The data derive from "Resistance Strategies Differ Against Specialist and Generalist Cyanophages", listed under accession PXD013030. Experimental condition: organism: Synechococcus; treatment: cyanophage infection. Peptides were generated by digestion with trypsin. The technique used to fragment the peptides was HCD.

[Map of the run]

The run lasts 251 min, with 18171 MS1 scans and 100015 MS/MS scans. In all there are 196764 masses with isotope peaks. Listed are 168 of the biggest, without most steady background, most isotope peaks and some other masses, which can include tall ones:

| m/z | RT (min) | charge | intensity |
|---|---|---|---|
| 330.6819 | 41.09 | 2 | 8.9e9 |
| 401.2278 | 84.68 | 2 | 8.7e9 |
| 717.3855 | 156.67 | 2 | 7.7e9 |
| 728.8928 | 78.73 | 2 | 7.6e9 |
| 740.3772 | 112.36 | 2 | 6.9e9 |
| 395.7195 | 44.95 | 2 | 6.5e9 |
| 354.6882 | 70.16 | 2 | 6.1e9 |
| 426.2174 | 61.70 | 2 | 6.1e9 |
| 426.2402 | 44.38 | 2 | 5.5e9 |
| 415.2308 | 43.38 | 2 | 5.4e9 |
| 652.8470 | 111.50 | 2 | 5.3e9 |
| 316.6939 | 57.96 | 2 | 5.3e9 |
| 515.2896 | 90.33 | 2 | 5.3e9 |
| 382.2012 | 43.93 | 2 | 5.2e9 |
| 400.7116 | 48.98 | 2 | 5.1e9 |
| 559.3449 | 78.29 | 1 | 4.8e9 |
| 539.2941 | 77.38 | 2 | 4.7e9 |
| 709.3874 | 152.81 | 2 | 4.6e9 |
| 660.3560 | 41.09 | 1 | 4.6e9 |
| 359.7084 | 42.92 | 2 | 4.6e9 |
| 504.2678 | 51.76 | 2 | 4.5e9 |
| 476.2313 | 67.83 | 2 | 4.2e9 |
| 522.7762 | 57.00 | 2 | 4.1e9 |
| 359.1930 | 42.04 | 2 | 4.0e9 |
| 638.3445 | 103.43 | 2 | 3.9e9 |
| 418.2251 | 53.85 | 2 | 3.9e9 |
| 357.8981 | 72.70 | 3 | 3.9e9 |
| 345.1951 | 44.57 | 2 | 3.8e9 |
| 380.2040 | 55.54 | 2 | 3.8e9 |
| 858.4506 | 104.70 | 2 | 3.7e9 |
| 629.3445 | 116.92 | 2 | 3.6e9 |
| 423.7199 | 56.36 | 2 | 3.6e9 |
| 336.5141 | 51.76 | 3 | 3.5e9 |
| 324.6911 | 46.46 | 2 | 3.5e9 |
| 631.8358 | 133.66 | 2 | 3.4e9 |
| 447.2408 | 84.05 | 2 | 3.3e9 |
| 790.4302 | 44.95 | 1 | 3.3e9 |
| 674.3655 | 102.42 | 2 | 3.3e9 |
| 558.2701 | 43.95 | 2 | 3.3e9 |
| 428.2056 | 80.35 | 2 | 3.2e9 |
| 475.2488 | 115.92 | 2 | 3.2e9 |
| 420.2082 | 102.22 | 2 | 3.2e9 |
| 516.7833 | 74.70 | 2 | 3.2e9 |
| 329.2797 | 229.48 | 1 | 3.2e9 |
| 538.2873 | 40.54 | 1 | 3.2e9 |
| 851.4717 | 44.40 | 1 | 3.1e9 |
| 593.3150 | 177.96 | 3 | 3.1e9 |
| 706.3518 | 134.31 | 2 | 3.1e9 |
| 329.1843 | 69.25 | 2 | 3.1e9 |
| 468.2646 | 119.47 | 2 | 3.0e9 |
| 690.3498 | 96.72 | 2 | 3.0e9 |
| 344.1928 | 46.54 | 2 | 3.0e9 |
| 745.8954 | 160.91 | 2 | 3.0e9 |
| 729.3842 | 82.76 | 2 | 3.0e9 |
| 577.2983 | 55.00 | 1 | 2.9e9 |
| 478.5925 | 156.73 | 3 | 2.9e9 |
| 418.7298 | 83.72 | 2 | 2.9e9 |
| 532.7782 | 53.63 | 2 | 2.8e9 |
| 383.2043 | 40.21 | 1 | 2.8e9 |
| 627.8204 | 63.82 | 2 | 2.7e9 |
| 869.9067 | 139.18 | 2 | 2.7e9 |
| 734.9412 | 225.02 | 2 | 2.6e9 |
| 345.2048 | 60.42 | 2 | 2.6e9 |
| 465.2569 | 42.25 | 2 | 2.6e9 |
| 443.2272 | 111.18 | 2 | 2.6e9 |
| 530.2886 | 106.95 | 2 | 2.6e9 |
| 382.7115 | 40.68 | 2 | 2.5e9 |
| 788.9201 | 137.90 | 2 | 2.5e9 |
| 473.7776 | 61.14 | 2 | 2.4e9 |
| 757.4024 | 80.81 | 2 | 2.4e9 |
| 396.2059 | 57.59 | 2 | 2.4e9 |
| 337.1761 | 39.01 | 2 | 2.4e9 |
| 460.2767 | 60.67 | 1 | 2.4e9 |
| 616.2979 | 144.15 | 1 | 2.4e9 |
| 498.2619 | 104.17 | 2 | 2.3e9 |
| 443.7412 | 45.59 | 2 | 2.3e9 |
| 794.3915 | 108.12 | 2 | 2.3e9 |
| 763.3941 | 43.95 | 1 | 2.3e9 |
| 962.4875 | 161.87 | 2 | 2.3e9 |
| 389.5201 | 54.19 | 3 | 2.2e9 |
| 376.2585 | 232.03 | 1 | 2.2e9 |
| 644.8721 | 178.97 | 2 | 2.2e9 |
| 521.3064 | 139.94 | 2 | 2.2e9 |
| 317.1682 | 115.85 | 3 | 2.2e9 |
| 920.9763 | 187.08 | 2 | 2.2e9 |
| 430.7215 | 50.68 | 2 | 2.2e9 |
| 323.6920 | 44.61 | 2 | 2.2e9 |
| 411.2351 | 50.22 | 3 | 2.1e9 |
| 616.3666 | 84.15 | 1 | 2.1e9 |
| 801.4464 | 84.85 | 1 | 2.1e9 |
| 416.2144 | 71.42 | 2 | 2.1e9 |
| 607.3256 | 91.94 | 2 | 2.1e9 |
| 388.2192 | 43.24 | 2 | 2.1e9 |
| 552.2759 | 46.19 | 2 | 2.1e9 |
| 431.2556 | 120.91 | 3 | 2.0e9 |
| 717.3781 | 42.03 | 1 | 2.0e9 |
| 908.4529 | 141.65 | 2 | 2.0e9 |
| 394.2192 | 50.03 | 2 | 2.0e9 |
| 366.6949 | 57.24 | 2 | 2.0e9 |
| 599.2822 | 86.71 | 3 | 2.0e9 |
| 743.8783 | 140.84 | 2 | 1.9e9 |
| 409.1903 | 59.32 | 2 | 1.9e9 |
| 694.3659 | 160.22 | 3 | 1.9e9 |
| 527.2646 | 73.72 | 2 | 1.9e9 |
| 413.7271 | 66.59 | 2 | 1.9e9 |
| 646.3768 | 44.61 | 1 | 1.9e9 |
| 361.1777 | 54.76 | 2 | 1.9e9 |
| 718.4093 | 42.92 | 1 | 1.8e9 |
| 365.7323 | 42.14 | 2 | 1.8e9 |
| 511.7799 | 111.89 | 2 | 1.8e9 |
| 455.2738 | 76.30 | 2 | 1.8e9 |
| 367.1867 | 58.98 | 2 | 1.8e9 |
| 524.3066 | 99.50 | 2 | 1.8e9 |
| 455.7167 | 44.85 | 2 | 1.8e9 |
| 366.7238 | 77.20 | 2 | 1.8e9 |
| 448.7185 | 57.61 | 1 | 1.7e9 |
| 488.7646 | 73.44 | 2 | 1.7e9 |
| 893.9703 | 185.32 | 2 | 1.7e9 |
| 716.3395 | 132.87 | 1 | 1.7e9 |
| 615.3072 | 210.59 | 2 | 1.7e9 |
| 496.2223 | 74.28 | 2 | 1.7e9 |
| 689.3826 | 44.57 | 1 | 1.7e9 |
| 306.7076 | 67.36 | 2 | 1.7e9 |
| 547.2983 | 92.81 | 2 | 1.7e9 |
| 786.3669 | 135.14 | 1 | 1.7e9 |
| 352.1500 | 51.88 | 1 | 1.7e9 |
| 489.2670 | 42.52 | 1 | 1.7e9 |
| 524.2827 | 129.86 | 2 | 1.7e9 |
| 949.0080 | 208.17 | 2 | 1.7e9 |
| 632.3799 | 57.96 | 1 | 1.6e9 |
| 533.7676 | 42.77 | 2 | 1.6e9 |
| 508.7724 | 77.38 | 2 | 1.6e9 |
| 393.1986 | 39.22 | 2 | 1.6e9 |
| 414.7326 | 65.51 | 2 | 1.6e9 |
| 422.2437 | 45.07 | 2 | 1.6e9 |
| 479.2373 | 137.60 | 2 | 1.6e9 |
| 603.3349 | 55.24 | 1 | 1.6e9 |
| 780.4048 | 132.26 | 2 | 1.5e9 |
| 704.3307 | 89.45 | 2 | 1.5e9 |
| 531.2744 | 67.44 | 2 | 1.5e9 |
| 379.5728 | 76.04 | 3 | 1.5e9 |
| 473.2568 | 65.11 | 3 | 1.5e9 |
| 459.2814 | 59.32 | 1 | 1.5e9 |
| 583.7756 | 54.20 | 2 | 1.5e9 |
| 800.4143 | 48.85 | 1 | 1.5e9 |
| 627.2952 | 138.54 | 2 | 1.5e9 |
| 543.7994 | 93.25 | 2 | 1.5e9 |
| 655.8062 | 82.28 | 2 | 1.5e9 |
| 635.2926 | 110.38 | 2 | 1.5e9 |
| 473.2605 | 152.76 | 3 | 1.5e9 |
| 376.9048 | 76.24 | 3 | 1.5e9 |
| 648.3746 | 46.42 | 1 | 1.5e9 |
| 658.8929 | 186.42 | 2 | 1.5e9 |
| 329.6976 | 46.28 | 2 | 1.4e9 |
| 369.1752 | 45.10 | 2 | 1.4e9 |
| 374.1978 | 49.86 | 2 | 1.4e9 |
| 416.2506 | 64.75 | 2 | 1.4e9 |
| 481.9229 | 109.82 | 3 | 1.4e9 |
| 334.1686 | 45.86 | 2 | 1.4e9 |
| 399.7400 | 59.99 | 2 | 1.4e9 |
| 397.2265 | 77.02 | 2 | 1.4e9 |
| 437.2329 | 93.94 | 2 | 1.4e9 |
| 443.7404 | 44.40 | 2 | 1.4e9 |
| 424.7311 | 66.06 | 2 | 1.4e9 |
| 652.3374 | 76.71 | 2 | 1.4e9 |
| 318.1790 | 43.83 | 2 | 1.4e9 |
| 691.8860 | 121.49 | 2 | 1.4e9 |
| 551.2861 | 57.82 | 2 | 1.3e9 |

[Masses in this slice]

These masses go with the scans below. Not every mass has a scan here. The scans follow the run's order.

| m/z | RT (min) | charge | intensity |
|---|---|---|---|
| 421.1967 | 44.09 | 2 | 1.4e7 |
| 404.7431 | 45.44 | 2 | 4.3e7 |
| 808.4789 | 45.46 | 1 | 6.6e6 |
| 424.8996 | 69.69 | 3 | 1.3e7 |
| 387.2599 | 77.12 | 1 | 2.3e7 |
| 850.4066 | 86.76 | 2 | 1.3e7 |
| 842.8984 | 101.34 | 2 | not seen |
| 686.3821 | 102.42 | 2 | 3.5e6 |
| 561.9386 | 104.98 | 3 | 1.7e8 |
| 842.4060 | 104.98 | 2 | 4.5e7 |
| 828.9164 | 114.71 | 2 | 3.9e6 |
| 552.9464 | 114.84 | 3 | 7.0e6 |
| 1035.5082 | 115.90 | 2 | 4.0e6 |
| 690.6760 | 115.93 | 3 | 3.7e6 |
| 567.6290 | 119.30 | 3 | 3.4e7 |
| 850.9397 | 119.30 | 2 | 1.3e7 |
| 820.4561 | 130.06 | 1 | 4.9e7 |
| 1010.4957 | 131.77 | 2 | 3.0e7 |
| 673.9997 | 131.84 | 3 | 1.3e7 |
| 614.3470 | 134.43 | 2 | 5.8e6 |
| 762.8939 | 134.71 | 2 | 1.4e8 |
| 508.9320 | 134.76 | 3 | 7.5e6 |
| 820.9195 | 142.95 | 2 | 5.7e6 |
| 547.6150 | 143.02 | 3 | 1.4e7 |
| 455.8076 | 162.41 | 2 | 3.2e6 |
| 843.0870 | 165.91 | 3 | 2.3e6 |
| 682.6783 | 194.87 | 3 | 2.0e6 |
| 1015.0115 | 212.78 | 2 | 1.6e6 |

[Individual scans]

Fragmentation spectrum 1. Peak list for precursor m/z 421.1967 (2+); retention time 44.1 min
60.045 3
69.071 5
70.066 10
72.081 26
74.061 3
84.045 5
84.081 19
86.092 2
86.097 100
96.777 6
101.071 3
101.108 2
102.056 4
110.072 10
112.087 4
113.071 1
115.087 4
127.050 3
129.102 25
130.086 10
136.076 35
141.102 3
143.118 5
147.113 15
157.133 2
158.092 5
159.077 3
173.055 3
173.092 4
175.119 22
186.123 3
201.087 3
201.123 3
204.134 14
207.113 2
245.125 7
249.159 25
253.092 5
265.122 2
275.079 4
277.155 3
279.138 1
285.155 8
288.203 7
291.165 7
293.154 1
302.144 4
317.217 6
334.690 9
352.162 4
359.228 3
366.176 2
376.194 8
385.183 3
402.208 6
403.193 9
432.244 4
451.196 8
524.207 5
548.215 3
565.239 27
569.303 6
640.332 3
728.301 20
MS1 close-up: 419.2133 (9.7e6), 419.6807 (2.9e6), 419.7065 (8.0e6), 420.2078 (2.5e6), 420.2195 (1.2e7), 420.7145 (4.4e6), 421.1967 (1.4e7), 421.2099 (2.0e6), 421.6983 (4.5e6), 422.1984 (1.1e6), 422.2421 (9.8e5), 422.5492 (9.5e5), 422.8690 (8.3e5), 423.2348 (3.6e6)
Peptide candidates:
1. IYNC[+57.0215]SGK - 0.99
Identified fragments: 86.10 [imm. L/I]; 136.08 [imm. Y]; 565.24 [y5]; 129.10 [y1-H2O]; 249.16 [a2]; 728.30 [y6]; 84.08 [imm. K-NH3]; 147.11 [y1]; 204.13 [y2]; 130.09 [y1-NH3]; 451.20 [y4]; 291.17 [y3]; 275.08 [internal NC[+57.0215]]; 186.12 [y2-H2O]; 548.22 [y5-NH3]; 60.05 [imm. S]; 277.16 [b2]; 101.11 [imm. K]

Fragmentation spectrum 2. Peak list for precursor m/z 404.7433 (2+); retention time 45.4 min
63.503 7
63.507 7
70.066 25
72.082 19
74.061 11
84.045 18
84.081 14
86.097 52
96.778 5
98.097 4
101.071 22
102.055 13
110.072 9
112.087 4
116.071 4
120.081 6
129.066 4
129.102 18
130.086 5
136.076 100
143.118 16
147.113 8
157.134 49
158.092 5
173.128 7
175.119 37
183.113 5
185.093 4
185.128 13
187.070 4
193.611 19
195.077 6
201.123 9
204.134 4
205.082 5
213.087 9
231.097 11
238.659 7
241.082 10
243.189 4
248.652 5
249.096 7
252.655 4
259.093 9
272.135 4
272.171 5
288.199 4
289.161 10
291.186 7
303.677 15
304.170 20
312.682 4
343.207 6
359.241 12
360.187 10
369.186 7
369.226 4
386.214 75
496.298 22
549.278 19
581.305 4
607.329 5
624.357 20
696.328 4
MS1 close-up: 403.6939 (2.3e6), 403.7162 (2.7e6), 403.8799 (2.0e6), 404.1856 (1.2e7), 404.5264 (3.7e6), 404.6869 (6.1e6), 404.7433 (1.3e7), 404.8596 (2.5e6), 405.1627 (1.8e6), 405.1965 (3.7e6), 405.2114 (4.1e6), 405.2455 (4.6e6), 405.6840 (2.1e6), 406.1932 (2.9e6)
Peptide candidates:
1. AIQHALR - 0.98
Identified fragments: 86.10 [imm. L/I]; 157.13 [a2]; 175.12 [y1]; 101.07 [imm. Q]; 496.30 [y4]; 624.36 [y5]; 304.17 [y5-NH3^2+]; 84.05 [imm. Q-NH3]; 185.13 [b2]; 359.24 [y3]; 110.07 [imm. H]; 248.65 [y4^2+]; 607.33 [y5-NH3]; 158.09 [y1-NH3]; 369.23 [y6^2+]; 288.20 [y2]; 112.09 [imm. R-NH3]; 312.68 [y5^2+]

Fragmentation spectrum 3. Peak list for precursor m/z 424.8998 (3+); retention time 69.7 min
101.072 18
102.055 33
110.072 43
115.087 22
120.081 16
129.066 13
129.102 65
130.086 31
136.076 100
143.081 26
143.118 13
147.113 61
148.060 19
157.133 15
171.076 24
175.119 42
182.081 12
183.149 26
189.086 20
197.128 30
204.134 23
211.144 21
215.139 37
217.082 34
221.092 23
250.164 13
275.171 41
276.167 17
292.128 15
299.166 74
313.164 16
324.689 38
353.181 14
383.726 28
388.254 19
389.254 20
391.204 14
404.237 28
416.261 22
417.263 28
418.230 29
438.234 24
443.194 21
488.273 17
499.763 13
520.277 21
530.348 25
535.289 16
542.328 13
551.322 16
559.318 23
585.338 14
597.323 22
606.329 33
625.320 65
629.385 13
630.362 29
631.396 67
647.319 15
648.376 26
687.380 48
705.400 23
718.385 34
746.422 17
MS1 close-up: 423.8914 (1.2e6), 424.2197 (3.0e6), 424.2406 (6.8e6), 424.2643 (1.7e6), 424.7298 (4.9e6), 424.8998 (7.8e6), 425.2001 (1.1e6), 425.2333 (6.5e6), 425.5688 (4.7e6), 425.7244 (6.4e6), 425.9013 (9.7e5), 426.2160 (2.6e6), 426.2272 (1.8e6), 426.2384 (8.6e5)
Peptide candidates:
1. SRFPHPIYQK - 0.99
Identified fragments: 136.08 [imm. Y]; 625.32 [b5]; 129.10 [y1-H2O]; 147.11 [y1]; 110.07 [imm. H]; 275.17 [y2]; 324.69 [y5^2+]; 130.09 [y1-NH3]; 418.23 [b7^2+]; 648.38 [y5]; 438.23 [y3]; 597.32 [a5]; 101.07 [imm. Q]; 313.16 [b5^2+]; 551.32 [y4]; 120.08 [imm. F]; 391.20 [b3]; 353.18 [b6-NH3^2+]; 499.76 [b8^2+]

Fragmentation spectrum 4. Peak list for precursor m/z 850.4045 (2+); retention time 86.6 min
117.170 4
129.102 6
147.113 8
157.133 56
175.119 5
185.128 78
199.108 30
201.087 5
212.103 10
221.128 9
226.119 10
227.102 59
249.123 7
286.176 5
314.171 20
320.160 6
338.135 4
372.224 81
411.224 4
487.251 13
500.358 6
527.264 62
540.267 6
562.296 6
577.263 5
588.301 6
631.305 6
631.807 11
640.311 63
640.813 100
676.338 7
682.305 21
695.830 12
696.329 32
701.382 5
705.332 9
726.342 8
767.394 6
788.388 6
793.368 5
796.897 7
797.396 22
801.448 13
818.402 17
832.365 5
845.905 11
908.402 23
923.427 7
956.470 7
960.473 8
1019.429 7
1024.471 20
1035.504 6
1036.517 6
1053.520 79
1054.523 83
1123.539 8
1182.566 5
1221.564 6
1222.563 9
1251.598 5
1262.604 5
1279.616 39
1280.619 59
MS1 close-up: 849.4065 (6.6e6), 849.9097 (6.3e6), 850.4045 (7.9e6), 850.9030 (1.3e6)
Peptide candidates:
1. TFAEQVTTEEM[+15.9949]NKR - 0.90
Identified fragments: 682.31 [y11-NH3^2+]; 1024.47 [y8]; 818.40 [prec-CH4SO^2+]; 221.13 [a2]; 960.47 [y8-CH4SO]; 1123.54 [y9]; 726.34 [y12^2+]; 249.12 [b2]; 923.43 [y7]; 320.16 [b3]; 1251.60 [y10]; 175.12 [y1]; 577.26 [b5]

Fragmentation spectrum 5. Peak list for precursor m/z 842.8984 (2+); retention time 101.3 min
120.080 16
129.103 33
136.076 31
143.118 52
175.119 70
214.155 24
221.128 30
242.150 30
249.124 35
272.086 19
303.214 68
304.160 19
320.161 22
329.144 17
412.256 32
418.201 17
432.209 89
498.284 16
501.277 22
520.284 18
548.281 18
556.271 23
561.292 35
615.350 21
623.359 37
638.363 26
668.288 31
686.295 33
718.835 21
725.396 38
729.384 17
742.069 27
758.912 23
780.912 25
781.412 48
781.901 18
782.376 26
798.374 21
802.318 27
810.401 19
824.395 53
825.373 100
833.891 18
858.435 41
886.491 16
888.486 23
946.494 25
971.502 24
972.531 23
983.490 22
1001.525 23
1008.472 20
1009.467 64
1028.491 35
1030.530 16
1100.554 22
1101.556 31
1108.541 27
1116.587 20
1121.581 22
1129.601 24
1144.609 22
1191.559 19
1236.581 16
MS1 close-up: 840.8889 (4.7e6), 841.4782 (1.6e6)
Relative to scan 4, this peptide measures about 15.01 Da lighter. Shared peaks include that scan's b2, b3 and y1. Moved by the same mass, divided by the ion's charge: scan 4's y8 to 1009.47, y9 to 1108.54, y10 to 1236.58, y12^2+ to 718.84.
Peptide candidates:
1. TFAEQVTTEEMN[+0.9840]KR - 0.95
Identified fragments: 175.12 [y1]; 303.21 [y2]; 1009.47 [y8]; 249.12 [b2]; 221.13 [a2]; 1108.54 [y9]; 320.16 [b3]; 718.84 [y12^2+]; 833.89 [prec-H2O^2+]; 329.14 [internal AEQ]; 120.08 [imm. F]; 1236.58 [y10]

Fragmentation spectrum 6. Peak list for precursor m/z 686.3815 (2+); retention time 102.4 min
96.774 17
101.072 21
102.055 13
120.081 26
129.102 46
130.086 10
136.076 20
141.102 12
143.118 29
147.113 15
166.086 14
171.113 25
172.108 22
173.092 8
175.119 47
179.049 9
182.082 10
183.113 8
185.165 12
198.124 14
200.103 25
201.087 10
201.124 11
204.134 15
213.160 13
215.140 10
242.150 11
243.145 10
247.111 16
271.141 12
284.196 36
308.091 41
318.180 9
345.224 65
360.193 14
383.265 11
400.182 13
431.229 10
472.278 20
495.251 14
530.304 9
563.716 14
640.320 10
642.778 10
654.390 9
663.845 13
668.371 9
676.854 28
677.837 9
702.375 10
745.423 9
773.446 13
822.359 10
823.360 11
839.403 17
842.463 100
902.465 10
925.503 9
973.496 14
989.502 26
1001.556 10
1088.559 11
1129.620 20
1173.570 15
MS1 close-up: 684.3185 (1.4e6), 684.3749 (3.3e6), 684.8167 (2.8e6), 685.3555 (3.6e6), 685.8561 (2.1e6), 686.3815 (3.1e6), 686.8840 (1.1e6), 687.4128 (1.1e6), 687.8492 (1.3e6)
Peptide candidates:
1. AVIVM[+15.9949]PATTPEVK - 0.99
Identified fragments: 842.46 [y8]; 129.10 [y1-H2O]; 284.20 [b3]; 143.12 [a2]; 989.50 [y9]; 171.11 [b2]; 472.28 [y4]; 147.11 [y1]; 495.25 [y9^2+]; 360.19 [internal IVM[+15.9949]]; 102.06 [imm. E]; 1088.56 [y10]; 383.27 [b4]; 130.09 [y1-NH3]; 530.30 [b5]; 925.50 [y9-CH4SO]

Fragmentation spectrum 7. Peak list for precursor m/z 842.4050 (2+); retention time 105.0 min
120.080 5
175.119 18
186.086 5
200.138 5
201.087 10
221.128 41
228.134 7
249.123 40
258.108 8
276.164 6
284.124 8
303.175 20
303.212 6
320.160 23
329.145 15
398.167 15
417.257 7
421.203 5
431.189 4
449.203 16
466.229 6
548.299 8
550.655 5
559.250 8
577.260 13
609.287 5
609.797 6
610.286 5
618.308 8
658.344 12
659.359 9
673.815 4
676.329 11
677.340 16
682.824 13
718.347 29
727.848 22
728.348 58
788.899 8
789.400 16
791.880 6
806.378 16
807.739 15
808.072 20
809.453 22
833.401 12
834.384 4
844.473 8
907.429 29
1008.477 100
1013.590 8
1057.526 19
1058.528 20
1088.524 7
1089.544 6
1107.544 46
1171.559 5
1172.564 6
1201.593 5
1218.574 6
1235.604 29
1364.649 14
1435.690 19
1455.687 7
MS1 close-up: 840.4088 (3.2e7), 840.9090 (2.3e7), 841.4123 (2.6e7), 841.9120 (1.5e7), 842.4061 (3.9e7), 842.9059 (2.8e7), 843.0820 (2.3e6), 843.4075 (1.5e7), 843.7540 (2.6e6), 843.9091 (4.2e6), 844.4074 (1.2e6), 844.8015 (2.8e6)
Against scan 5, this peptide measures about 0.99 Da lighter. The peaks in common include that scan's b2, b3, y1 and y2. Shifted by that mass, divided by the ion's charge: that scan's y8 to 1008.48, y9 to 1107.54, y10 to 1235.60, y12^2+ to 718.35.
Peptide candidates:
1. TFAEQVTTEEMNKR - 0.99
Identified fragments: 1008.48 [y8]; 1107.54 [y9]; 221.13 [a2]; 249.12 [b2]; 1235.60 [y10]; 718.35 [y12^2+]; 907.43 [y7]; 320.16 [b3]; 1435.69 [y12]; 175.12 [y1]; 677.34 [y5]; 449.20 [b4]; 806.38 [y6]; 329.15 [internal AEQ]; 1364.65 [y11]; 577.26 [b5]; 682.82 [y11^2+]; 833.40 [prec-H2O^2+]; 676.33 [b6]; 201.09 [internal AE]; 618.31 [y10^2+]; 548.30 [y4]; 559.25 [b5-H2O]; 258.11 [internal EQ]; 228.13 [internal QV]; 417.26 [y3]; 1089.54 [y9-H2O]; 1218.57 [y10-NH3]; 791.88 [y13^2+]; 609.80 [y10-NH3^2+]; 303.21 [y2]; 120.08 [imm. F]; 200.14 [internal QV-CO]; 431.19 [b4-H2O]; 673.82 [y11-H2O^2+]

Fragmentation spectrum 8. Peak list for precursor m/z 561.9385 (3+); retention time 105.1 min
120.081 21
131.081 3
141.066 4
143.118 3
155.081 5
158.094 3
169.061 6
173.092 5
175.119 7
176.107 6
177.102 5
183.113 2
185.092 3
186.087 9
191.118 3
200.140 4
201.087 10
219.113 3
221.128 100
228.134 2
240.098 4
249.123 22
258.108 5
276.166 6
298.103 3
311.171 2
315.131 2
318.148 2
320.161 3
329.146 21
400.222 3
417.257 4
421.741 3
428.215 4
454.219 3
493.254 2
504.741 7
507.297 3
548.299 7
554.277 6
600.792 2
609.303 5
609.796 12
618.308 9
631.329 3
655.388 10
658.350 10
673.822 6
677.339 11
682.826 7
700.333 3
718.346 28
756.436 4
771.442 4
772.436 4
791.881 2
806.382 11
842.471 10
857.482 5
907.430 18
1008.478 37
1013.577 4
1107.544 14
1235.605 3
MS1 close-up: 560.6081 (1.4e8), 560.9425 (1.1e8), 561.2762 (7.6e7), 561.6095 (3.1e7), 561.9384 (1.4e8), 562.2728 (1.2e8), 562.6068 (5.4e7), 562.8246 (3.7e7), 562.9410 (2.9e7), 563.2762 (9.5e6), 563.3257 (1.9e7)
The same neutral mass as scan 7, at another charge and at about the same time. Shared peaks include scan 7's y7, y8, y9, y10, y10^2+, y11^2+, y12^2+ and y13^2+.
Peptide candidates:
1. TFAEQVTTEEMNKR - 0.99
Identified fragments: 221.13 [a2]; 1008.48 [y8]; 718.35 [y12^2+]; 249.12 [b2]; 120.08 [imm. F]; 329.15 [internal AEQ]; 907.43 [y7]; 1107.54 [y9]; 609.80 [y10-NH3^2+]; 806.38 [y6]; 677.34 [y5]; 201.09 [internal AE]; 618.31 [y10^2+]; 504.74 [y8^2+]; 682.83 [y11^2+]; 548.30 [y4]; 175.12 [y1]; 673.82 [y11-H2O^2+]; 554.28 [y9^2+]; 258.11 [internal EQ]; 173.09 [internal AE-CO]; 609.30 [y10-H2O^2+]; 200.14 [internal QV-CO]; 240.10 [internal EQ-H2O]; 417.26 [y3]; 428.22 [internal AEQV]; 191.12 [internal FA-CO]; 454.22 [y7^2+]; 158.09 [y1-NH3]; 320.16 [b3]; 219.11 [internal FA]; 1235.61 [y10]; 228.13 [internal QV]; 791.88 [y13^2+]

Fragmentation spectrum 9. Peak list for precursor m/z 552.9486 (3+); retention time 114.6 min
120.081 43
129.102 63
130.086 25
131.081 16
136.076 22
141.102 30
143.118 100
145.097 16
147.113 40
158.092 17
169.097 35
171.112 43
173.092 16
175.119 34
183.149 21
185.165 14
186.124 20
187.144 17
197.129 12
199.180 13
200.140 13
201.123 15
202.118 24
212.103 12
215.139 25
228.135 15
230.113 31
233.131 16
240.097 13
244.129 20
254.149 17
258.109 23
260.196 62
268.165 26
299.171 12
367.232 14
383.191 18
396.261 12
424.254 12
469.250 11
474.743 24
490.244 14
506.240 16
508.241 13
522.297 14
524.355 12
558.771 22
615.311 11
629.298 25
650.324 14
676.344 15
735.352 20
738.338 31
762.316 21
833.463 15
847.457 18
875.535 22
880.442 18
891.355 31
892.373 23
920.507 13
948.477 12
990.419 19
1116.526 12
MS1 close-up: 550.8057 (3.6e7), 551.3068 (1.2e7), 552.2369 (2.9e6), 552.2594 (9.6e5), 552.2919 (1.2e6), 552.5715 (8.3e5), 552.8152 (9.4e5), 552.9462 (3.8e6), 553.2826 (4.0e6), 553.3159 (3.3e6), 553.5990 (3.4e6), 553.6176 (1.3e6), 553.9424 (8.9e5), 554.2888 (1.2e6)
Peptide candidates:
1. AVQEITADM[+15.9949]HGLDLK - 0.99
Identified fragments: 143.12 [a2]; 129.10 [y1-H2O]; 260.20 [y2]; 171.11 [b2]; 147.11 [y1]; 130.09 [y1-NH3]; 558.77 [y10^2+]; 735.35 [y13-NH3^2+]; 508.24 [y9^2+]; 299.17 [b3]; 1116.53 [y10]; 615.31 [y11^2+]

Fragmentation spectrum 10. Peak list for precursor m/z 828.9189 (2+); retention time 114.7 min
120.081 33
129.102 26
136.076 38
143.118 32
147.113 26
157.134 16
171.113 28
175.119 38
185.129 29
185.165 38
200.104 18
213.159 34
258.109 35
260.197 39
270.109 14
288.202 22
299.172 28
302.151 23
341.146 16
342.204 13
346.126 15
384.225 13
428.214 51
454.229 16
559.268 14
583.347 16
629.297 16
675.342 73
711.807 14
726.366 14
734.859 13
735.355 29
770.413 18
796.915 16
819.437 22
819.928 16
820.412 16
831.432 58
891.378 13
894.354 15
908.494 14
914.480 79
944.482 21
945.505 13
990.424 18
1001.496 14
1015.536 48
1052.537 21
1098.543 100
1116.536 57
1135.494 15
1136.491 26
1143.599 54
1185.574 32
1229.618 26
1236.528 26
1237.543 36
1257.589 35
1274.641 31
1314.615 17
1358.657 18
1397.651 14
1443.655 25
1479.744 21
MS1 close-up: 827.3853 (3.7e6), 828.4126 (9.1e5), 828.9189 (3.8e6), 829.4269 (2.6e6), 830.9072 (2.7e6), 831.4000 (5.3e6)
Same neutral mass as scan 9, in a different charge state and at about the same time. Shared peaks include that scan's b2, b3, y1, y2 and y10.
Peptide candidates:
1. AVQEITADM[+15.9949]HGLDLK - 0.90
Identified fragments: 1116.54 [y10]; 428.21 [b4]; 260.20 [y2]; 143.12 [a2]; 735.36 [y13-NH3^2+]; 299.17 [b3]; 171.11 [b2]; 1229.62 [y11]; 129.10 [y1-H2O]; 147.11 [y1]; 1052.54 [y10-CH4SO]; 1358.66 [y12]; 796.92 [prec-CH4SO^2+]; 342.20 [internal LDL]; 734.86 [y13-H2O^2+]

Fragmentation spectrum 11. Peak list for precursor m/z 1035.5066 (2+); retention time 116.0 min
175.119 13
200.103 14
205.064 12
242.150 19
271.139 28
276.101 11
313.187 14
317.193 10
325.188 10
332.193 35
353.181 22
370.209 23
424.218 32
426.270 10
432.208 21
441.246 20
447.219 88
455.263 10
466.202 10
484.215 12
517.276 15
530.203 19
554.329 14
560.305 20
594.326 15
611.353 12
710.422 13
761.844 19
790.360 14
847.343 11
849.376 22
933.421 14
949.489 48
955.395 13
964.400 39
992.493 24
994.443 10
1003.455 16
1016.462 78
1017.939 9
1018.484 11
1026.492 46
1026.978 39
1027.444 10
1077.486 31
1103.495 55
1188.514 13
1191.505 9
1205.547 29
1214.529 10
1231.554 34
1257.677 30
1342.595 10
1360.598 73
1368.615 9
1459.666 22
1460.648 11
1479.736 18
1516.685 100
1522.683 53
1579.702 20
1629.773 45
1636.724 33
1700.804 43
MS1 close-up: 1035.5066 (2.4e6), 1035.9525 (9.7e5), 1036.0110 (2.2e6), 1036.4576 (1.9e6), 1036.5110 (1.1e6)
Peptide candidates:
1. QAAVALGVEQSPSAEDAEAAR - 0.99
Identified fragments: 1516.69 [y15]; 1016.46 [y10]; 1360.60 [y13]; 1103.50 [y11]; 1629.77 [y16]; 1700.80 [y17]; 1231.55 [y12]; 424.22 [b5-NH3]; 271.14 [b3]; 370.21 [b4]; 353.18 [b4-NH3]; 1459.67 [y14]; 441.25 [b5]; 242.15 [internal AAV]; 517.28 [y5]; 594.33 [b7-NH3]; 200.10 [b2]; 554.33 [b6]; 313.19 [internal AAVA]; 710.42 [b8]; 175.12 [y1]; 611.35 [b7]; 317.19 [y3]; 1342.60 [y13-H2O]; 1214.53 [y12-NH3]

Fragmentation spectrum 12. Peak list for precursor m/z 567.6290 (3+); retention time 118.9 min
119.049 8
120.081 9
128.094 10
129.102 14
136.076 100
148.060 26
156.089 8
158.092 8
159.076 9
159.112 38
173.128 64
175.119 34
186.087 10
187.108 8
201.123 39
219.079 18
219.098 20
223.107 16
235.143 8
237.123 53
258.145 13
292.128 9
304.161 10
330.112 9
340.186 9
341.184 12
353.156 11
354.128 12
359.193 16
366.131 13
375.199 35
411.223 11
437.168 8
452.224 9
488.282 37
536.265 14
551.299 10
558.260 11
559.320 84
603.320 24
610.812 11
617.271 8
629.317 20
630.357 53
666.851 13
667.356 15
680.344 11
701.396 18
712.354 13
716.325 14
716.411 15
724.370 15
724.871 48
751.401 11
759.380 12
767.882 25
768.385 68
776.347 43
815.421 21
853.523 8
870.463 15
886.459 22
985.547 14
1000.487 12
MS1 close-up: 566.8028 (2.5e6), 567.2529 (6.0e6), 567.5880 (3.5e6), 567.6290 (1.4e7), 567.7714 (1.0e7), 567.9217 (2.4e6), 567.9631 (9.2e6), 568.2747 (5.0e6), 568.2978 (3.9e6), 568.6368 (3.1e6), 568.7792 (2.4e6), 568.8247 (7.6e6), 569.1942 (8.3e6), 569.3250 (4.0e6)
Peptide candidates:
1. TYSQHVVANAAALAER - 0.99
Identified fragments: 136.08 [imm. Y]; 559.32 [y5]; 237.12 [a2]; 630.36 [y6]; 488.28 [y4]; 375.20 [y3]; 175.12 [y1]; 701.40 [y7]; 667.36 [y13-NH3^2+ 13C]; 536.27 [b10^2+]; 985.55 [y10]; 666.85 [y13-NH3^2+]; 1000.49 [b9]; 353.16 [internal SQH]; 304.16 [y2]; 186.09 [internal AN]; 452.22 [internal SQHV]; 617.27 [b5]; 158.09 [y1-NH3]

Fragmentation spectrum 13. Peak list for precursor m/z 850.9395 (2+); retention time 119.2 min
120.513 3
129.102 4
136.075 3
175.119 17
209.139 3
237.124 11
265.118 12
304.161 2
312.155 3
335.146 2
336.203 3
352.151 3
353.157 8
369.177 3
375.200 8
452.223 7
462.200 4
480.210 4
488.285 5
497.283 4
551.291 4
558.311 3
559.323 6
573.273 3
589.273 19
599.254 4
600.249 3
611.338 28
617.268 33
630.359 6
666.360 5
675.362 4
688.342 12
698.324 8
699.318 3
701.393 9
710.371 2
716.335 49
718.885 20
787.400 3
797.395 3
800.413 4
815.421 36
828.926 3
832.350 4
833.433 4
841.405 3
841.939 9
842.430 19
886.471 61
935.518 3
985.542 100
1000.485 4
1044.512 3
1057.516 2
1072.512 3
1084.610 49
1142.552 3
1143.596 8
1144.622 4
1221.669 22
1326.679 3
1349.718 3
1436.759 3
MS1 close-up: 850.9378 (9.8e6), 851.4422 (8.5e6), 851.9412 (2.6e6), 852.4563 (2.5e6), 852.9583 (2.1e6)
The same neutral mass as scan 12, in a different charge state and at about the same time. The peaks in common include that scan's y1, y2, y3, y4, y5, y6, y7 and y10.
Peptide candidates:
1. TYSQHVVANAAALAER - 0.99
Identified fragments: 985.54 [y10]; 886.47 [y9]; 1084.61 [y11]; 716.34 [b6]; 617.27 [b5]; 611.34 [y12^2+]; 1221.67 [y12]; 718.89 [y14^2+]; 589.27 [a5]; 842.43 [prec-NH3^2+]; 175.12 [y1]; 265.12 [b2]; 688.34 [a6]; 237.12 [a2]; 841.94 [prec-H2O^2+]; 701.39 [y7]; 698.32 [b6-H2O]; 375.20 [y3]; 353.16 [internal SQH]; 452.22 [internal SQHV]; 630.36 [y6]; 559.32 [y5]; 666.36 [y13-H2O^2+]; 488.29 [y4]; 599.25 [b5-H2O]; 462.20 [b4-H2O]; 800.41 [y15^2+]; 480.21 [b4]; 1000.49 [b9]; 675.36 [y13^2+]; 797.40 [b7-H2O]; 136.08 [imm. Y]; 1436.76 [y14]; 1326.68 [b13]; 1142.55 [b11]; 1349.72 [y13]; 336.20 [internal HVV]; 352.15 [b3]; 710.37 [y14-NH3^2+]; 304.16 [y2]; 335.15 [internal SQH-H2O]

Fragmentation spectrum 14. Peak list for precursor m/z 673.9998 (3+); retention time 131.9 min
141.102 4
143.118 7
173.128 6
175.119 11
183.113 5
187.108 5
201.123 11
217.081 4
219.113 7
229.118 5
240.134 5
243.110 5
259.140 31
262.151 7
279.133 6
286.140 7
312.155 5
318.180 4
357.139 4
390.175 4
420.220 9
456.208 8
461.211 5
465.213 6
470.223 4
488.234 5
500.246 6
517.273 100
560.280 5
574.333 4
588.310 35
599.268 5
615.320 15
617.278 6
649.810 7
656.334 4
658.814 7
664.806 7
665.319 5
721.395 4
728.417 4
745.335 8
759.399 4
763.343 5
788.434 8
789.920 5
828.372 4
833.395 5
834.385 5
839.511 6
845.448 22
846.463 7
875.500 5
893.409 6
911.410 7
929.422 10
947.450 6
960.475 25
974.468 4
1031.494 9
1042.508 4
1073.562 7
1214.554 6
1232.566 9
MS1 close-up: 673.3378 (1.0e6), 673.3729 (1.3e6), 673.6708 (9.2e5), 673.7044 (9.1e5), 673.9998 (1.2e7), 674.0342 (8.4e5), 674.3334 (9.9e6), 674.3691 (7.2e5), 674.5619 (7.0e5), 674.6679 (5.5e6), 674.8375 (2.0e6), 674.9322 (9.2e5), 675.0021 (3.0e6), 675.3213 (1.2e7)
Peptide candidates:
1. ISESAEQTTLDGLSAPGTSR - 0.99
Identified fragments: 517.27 [y5]; 588.31 [y6]; 259.14 [y5^2+]; 960.48 [y10]; 845.45 [y9]; 201.12 [b2]; 175.12 [y1]; 929.42 [b9-H2O]; 1232.57 [b12]; 420.22 [y4]; 745.34 [b7]; 788.43 [y8]; 262.15 [y2]; 286.14 [internal LDG]; 1073.56 [y11]; 500.25 [y5-NH3]; 173.13 [a2]; 1214.55 [b12-H2O]; 617.28 [b6]; 599.27 [b6-H2O]; 229.12 [internal LD]; 488.23 [b5]; 312.16 [b3-H2O]; 183.11 [b2-H2O]; 217.08 [internal SE]; 1042.51 [b10-H2O]; 828.37 [b8-H2O]; 470.22 [b5-H2O]

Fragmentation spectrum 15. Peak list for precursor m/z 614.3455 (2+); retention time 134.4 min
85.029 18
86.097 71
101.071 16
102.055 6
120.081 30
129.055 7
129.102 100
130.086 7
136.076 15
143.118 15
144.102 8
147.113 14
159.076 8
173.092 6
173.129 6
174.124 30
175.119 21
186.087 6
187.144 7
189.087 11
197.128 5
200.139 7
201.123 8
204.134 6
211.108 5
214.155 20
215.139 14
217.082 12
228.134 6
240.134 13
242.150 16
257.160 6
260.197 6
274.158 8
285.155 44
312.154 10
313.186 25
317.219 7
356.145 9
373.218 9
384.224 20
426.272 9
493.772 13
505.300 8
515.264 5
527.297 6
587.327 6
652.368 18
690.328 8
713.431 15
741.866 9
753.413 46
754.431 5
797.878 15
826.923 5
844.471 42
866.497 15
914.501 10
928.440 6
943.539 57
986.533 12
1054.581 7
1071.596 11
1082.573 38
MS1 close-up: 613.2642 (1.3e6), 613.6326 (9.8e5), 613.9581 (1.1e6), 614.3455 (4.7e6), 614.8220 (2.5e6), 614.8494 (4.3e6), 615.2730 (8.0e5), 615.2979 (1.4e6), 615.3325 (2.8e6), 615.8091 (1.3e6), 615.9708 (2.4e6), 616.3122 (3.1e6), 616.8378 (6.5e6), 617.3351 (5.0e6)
Peptide candidates:
1. [+57.0215]-VQVMVQLPTR - 0.85
Identified fragments: 129.10 [a1]; 86.10 [imm. L/I]; 943.54 [y8]; 285.16 [b2]; 844.47 [y7]; 175.12 [y1]; 214.16 [internal QL-CO]; 384.22 [b3]; 242.15 [internal QL]; 101.07 [imm. Q]; 713.43 [y6]; 1071.60 [y9]; 373.22 [y3]; 200.14 [internal QV-CO]; 228.13 [internal QV]; 257.16 [a2]; 527.30 [y9-H2O^2+]; 515.26 [b4]

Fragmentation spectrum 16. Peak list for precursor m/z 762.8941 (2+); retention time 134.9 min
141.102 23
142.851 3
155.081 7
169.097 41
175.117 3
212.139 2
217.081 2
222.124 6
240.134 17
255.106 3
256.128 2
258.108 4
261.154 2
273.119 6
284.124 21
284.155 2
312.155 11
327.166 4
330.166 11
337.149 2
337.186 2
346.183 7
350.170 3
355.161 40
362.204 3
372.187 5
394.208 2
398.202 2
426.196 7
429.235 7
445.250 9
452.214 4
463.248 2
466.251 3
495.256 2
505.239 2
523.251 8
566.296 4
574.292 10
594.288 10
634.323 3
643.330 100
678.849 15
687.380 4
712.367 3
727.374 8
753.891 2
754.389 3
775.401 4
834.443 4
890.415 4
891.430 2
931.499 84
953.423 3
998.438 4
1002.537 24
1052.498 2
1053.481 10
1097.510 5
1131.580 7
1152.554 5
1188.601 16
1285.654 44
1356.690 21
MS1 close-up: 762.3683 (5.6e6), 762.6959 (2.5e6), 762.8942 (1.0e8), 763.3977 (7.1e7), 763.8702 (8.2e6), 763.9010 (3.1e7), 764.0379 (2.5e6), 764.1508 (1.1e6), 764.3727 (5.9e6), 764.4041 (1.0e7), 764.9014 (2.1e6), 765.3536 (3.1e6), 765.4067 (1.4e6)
Peptide candidates:
1. APAPGEAPFIEVGNR - 0.99
Identified fragments: 643.33 [y12^2+]; 931.50 [y8]; 1285.65 [y12]; 169.10 [b2]; 355.16 [internal APGE]; 1002.54 [y9]; 141.10 [a2]; 284.12 [internal PGE]; 1356.69 [y13]; 240.13 [b3]; 1188.60 [y11]; 678.85 [y13^2+]; 574.29 [y5]; 594.29 [b7]; 445.25 [y4]; 523.25 [b6]; 727.37 [y14^2+]; 346.18 [y3]; 1131.58 [y10]; 155.08 [internal PG]; 222.12 [b3-H2O]; 566.30 [y10^2+]; 687.38 [y6]; 834.44 [y7]; 258.11 [internal GEA]; 452.21 [internal PAPGE]; 634.32 [y12-H2O^2+]; 466.25 [y8^2+]; 175.12 [y1]; 754.39 [prec-H2O^2+ 13C]; 505.24 [b6-H2O]; 753.89 [prec-H2O^2+]; 495.26 [a6]; 394.21 [b5]; 212.14 [a3]; 337.19 [b4]

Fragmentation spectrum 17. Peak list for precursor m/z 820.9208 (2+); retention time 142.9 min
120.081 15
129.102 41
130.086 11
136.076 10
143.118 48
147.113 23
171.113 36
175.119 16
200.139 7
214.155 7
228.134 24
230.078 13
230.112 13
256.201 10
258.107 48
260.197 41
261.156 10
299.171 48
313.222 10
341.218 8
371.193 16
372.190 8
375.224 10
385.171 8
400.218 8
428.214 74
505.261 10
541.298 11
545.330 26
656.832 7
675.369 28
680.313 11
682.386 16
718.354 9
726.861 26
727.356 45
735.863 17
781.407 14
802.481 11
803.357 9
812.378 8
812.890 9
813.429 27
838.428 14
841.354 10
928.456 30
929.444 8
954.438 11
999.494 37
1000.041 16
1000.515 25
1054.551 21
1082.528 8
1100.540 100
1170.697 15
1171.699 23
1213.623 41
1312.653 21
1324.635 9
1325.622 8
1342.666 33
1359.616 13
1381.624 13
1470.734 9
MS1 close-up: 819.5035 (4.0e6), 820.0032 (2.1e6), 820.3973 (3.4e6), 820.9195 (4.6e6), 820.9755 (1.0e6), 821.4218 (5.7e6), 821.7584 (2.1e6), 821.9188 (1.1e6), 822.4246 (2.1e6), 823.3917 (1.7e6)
Compared with scan 10, the neutral mass is about 16.00 Da lighter. The peaks in common include scan 10's b2, b3, b4, y1 and y2. Shifted by that mass: that scan's y10 to 1100.54, y11 to 1213.62, y12 to 1342.67.
Peptide candidates:
1. AVQEITADMHGLDLK - 0.99
Identified fragments: 1100.54 [y10]; 428.21 [b4]; 258.11 [internal QE]; 143.12 [a2]; 299.17 [b3]; 727.36 [y13-NH3^2+]; 129.10 [y1-H2O]; 1213.62 [y11]; 260.20 [y2]; 999.49 [y9]; 171.11 [b2]; 1342.67 [y12]; 928.46 [y8]; 813.43 [y7]; 726.86 [y13-H2O^2+]; 545.33 [y5]; 228.13 [internal VQ]; 147.11 [y1]; 735.86 [y13^2+]; 682.39 [y6]; 371.19 [internal QEI]; 230.11 [internal QE-CO]; 541.30 [b5]; 130.09 [y1-NH3]; 375.22 [y3]; 1470.73 [y13]; 400.22 [a4]; 1082.53 [y10-H2O]; 200.14 [internal VQ-CO]

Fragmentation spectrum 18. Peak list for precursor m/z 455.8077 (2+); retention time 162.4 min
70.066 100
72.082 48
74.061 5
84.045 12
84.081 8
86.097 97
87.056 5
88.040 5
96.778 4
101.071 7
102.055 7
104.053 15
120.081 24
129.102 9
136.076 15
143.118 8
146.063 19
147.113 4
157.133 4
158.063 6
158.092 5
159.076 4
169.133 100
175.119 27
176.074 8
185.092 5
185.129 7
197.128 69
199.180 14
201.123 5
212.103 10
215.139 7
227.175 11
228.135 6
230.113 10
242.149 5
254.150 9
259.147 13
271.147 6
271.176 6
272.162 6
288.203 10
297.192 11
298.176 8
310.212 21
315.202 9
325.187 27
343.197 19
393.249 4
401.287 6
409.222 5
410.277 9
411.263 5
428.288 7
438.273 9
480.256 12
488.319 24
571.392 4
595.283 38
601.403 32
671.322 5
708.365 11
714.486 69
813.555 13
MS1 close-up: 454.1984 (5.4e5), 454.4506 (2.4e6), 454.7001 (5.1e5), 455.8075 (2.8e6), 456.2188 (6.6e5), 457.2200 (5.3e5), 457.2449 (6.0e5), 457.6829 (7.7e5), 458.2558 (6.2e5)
Peptide candidates:
1. PVLSLIIR - 0.65
2. PLVSLIIR - 0.10
The order of two neighbouring residues is in doubt.
Identified fragments, taking the likeliest candidate: 169.13 [a2]; 70.07 [imm. P]; 86.10 [imm. L/I]; 714.49 [y6]; 197.13 [b2]; 72.08 [imm. V]; 601.40 [y5]; 175.12 [y1]; 310.21 [b3]; 199.18 [internal LI-CO]; 813.56 [y7]; 227.18 [internal LI]; 288.20 [y2]; 401.29 [y3]; 271.18 [y2-NH3]; 201.12 [internal LS]; 158.09 [y1-NH3]

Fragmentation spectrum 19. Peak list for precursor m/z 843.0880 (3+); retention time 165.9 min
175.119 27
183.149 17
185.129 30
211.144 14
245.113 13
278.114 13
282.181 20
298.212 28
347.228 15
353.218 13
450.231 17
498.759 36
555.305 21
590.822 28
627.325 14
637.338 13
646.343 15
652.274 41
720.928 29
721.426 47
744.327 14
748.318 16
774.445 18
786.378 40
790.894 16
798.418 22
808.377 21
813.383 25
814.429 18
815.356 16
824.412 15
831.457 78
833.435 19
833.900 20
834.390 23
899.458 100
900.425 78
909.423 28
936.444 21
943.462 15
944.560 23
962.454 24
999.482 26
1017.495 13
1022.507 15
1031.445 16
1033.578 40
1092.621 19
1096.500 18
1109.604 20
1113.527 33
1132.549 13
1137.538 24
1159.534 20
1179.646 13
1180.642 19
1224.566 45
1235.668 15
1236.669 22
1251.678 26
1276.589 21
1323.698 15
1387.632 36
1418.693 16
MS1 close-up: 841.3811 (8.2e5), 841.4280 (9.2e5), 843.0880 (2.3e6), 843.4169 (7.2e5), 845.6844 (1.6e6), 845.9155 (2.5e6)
Peptide candidates:
1. LRNESE[+57.0215]LPIAAYNVSGEYSMVK - 0.25
2. LRNE[+57.0215]SELPIAAYNVSGEYSMVK - 0.25
3. [+57.0215]-LRNESELPIAAYNVSGEYSMVK - 0.25
Too few site-determining ions to place the modification firmly.
Identified fragments, taking the likeliest candidate: 899.46 [b7]; 900.43 [y8]; 786.38 [b6]; 498.76 [b8^2+]; 1113.53 [y10]; 590.82 [b10^2+]; 999.48 [y9]; 1251.68 [b11]; 813.38 [y7]; 555.31 [b9^2+]; 1276.59 [y11]; 1109.60 [b9]; 282.18 [internal PIA]; 1180.64 [b10]; 814.43 [b14^2+]; 1096.50 [y10-NH3]; 450.23 [b7^2+]; 627.33 [y5]; 353.22 [internal PIAA]; 1132.55 [b20-H2O^2+]

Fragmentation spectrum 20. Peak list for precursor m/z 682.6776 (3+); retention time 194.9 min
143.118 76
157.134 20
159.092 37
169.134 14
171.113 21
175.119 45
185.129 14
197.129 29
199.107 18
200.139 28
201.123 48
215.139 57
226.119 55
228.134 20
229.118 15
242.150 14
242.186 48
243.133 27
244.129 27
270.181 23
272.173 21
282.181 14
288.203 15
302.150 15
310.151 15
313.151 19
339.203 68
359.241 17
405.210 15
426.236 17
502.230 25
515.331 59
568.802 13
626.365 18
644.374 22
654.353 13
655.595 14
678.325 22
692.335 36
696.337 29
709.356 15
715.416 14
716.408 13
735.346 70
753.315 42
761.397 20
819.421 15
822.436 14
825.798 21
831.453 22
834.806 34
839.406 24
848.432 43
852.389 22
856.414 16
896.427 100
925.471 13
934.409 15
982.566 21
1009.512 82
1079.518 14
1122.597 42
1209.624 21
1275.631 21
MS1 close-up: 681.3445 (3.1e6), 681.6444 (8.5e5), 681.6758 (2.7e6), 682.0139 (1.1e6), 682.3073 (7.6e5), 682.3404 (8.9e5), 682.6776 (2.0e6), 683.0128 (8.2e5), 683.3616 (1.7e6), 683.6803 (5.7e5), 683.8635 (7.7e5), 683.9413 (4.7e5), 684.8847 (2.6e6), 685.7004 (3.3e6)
Peptide candidates:
1. DLPTNLPEGLM[+15.9949]LGC[+57.0215]ITER via the M+1 peak - 0.85
Identified fragments: 735.35 [y6]; 201.12 [a2]; 175.12 [y1]; 848.43 [y7]; 696.34 [y12^2+]; 678.33 [y5]; 405.21 [y3]; 229.12 [b2]

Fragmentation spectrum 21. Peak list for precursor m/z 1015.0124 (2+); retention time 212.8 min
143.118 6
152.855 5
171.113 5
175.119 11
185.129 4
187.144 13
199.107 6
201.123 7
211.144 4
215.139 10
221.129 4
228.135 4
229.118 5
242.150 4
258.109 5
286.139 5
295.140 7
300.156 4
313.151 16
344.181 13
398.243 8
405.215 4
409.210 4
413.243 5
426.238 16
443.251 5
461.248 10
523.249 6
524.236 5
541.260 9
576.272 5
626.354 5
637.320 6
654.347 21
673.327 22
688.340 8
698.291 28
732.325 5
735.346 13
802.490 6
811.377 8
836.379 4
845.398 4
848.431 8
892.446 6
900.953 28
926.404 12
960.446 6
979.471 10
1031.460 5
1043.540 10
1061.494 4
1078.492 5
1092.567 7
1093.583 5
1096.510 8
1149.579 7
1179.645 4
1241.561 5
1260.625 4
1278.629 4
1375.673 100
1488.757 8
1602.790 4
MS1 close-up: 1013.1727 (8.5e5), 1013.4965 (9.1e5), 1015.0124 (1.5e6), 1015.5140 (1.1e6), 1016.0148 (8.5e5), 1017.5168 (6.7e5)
Peptide candidates:
1. DLPTNLPEGLMLGC[+57.0215]ITER - 0.99
Identified fragments: 1375.67 [y12]; 900.95 [y16^2+]; 654.35 [b6]; 426.24 [internal LPTN]; 313.15 [internal PTN]; 735.35 [y6]; 344.18 [internal ITE]; 187.14 [internal IT-CO]; 175.12 [y1]; 979.47 [y8]; 215.14 [internal IT]; 541.26 [b5]; 688.34 [y12^2+]; 1488.76 [y13]; 848.43 [y7]; 1149.58 [y10]; 295.14 [internal PTN-H2O]; 201.12 [a2]; 637.32 [b6-NH3]; 523.25 [b5-H2O]; 143.12 [internal GL-CO]; 199.11 [internal PT]; 892.45 [y16-NH3^2+]; 524.24 [b5-NH3]; 626.35 [a6]; 229.12 [b2]; 171.11 [internal GL]; 1278.63 [y11]; 228.14 [internal NL]; 300.16 [internal EGL]; 409.21 [b4-H2O]; 211.14 [internal LP]; 1602.79 [y14]

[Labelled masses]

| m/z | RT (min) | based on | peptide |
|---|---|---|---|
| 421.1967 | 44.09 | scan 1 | IYNC[+57.0215]SGK |
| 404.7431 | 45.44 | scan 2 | AIQHALR |
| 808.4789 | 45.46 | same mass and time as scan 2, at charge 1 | AIQHALR |
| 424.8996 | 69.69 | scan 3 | SRFPHPIYQK |
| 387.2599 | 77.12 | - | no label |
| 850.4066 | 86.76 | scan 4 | TFAEQVTTEEM[+15.9949]NKR |
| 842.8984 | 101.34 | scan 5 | TFAEQVTTEEMN[+0.9840]KR |
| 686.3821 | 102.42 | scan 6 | AVIVM[+15.9949]PATTPEVK |
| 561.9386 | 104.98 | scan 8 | TFAEQVTTEEMNKR |
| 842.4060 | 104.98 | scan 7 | TFAEQVTTEEMNKR |
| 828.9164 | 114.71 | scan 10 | AVQEITADM[+15.9949]HGLDLK |
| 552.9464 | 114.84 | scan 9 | AVQEITADM[+15.9949]HGLDLK |
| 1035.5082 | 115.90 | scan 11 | QAAVALGVEQSPSAEDAEAAR |
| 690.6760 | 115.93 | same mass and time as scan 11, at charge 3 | QAAVALGVEQSPSAEDAEAAR |
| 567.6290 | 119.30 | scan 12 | TYSQHVVANAAALAER |
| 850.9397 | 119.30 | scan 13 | TYSQHVVANAAALAER |
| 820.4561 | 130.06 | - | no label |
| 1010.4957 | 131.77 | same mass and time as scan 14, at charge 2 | ISESAEQTTLDGLSAPGTSR |
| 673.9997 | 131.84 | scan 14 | ISESAEQTTLDGLSAPGTSR |
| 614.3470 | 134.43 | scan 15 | [+57.0215]-VQVMVQLPTR |
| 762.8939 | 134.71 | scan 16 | APAPGEAPFIEVGNR |
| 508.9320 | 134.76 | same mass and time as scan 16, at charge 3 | APAPGEAPFIEVGNR |
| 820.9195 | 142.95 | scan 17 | AVQEITADMHGLDLK |
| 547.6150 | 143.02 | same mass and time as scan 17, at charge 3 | AVQEITADMHGLDLK |
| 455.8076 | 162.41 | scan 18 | PVLSLIIR (uncertain) |
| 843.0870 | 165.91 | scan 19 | LRNESE[+57.0215]LPIAAYNVSGEYSMVK (only a guess) |
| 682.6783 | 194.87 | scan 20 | DLPTNLPEGLM[+15.9949]LGC[+57.0215]ITER via the M+1 peak |
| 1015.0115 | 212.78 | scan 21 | DLPTNLPEGLMLGC[+57.0215]ITER |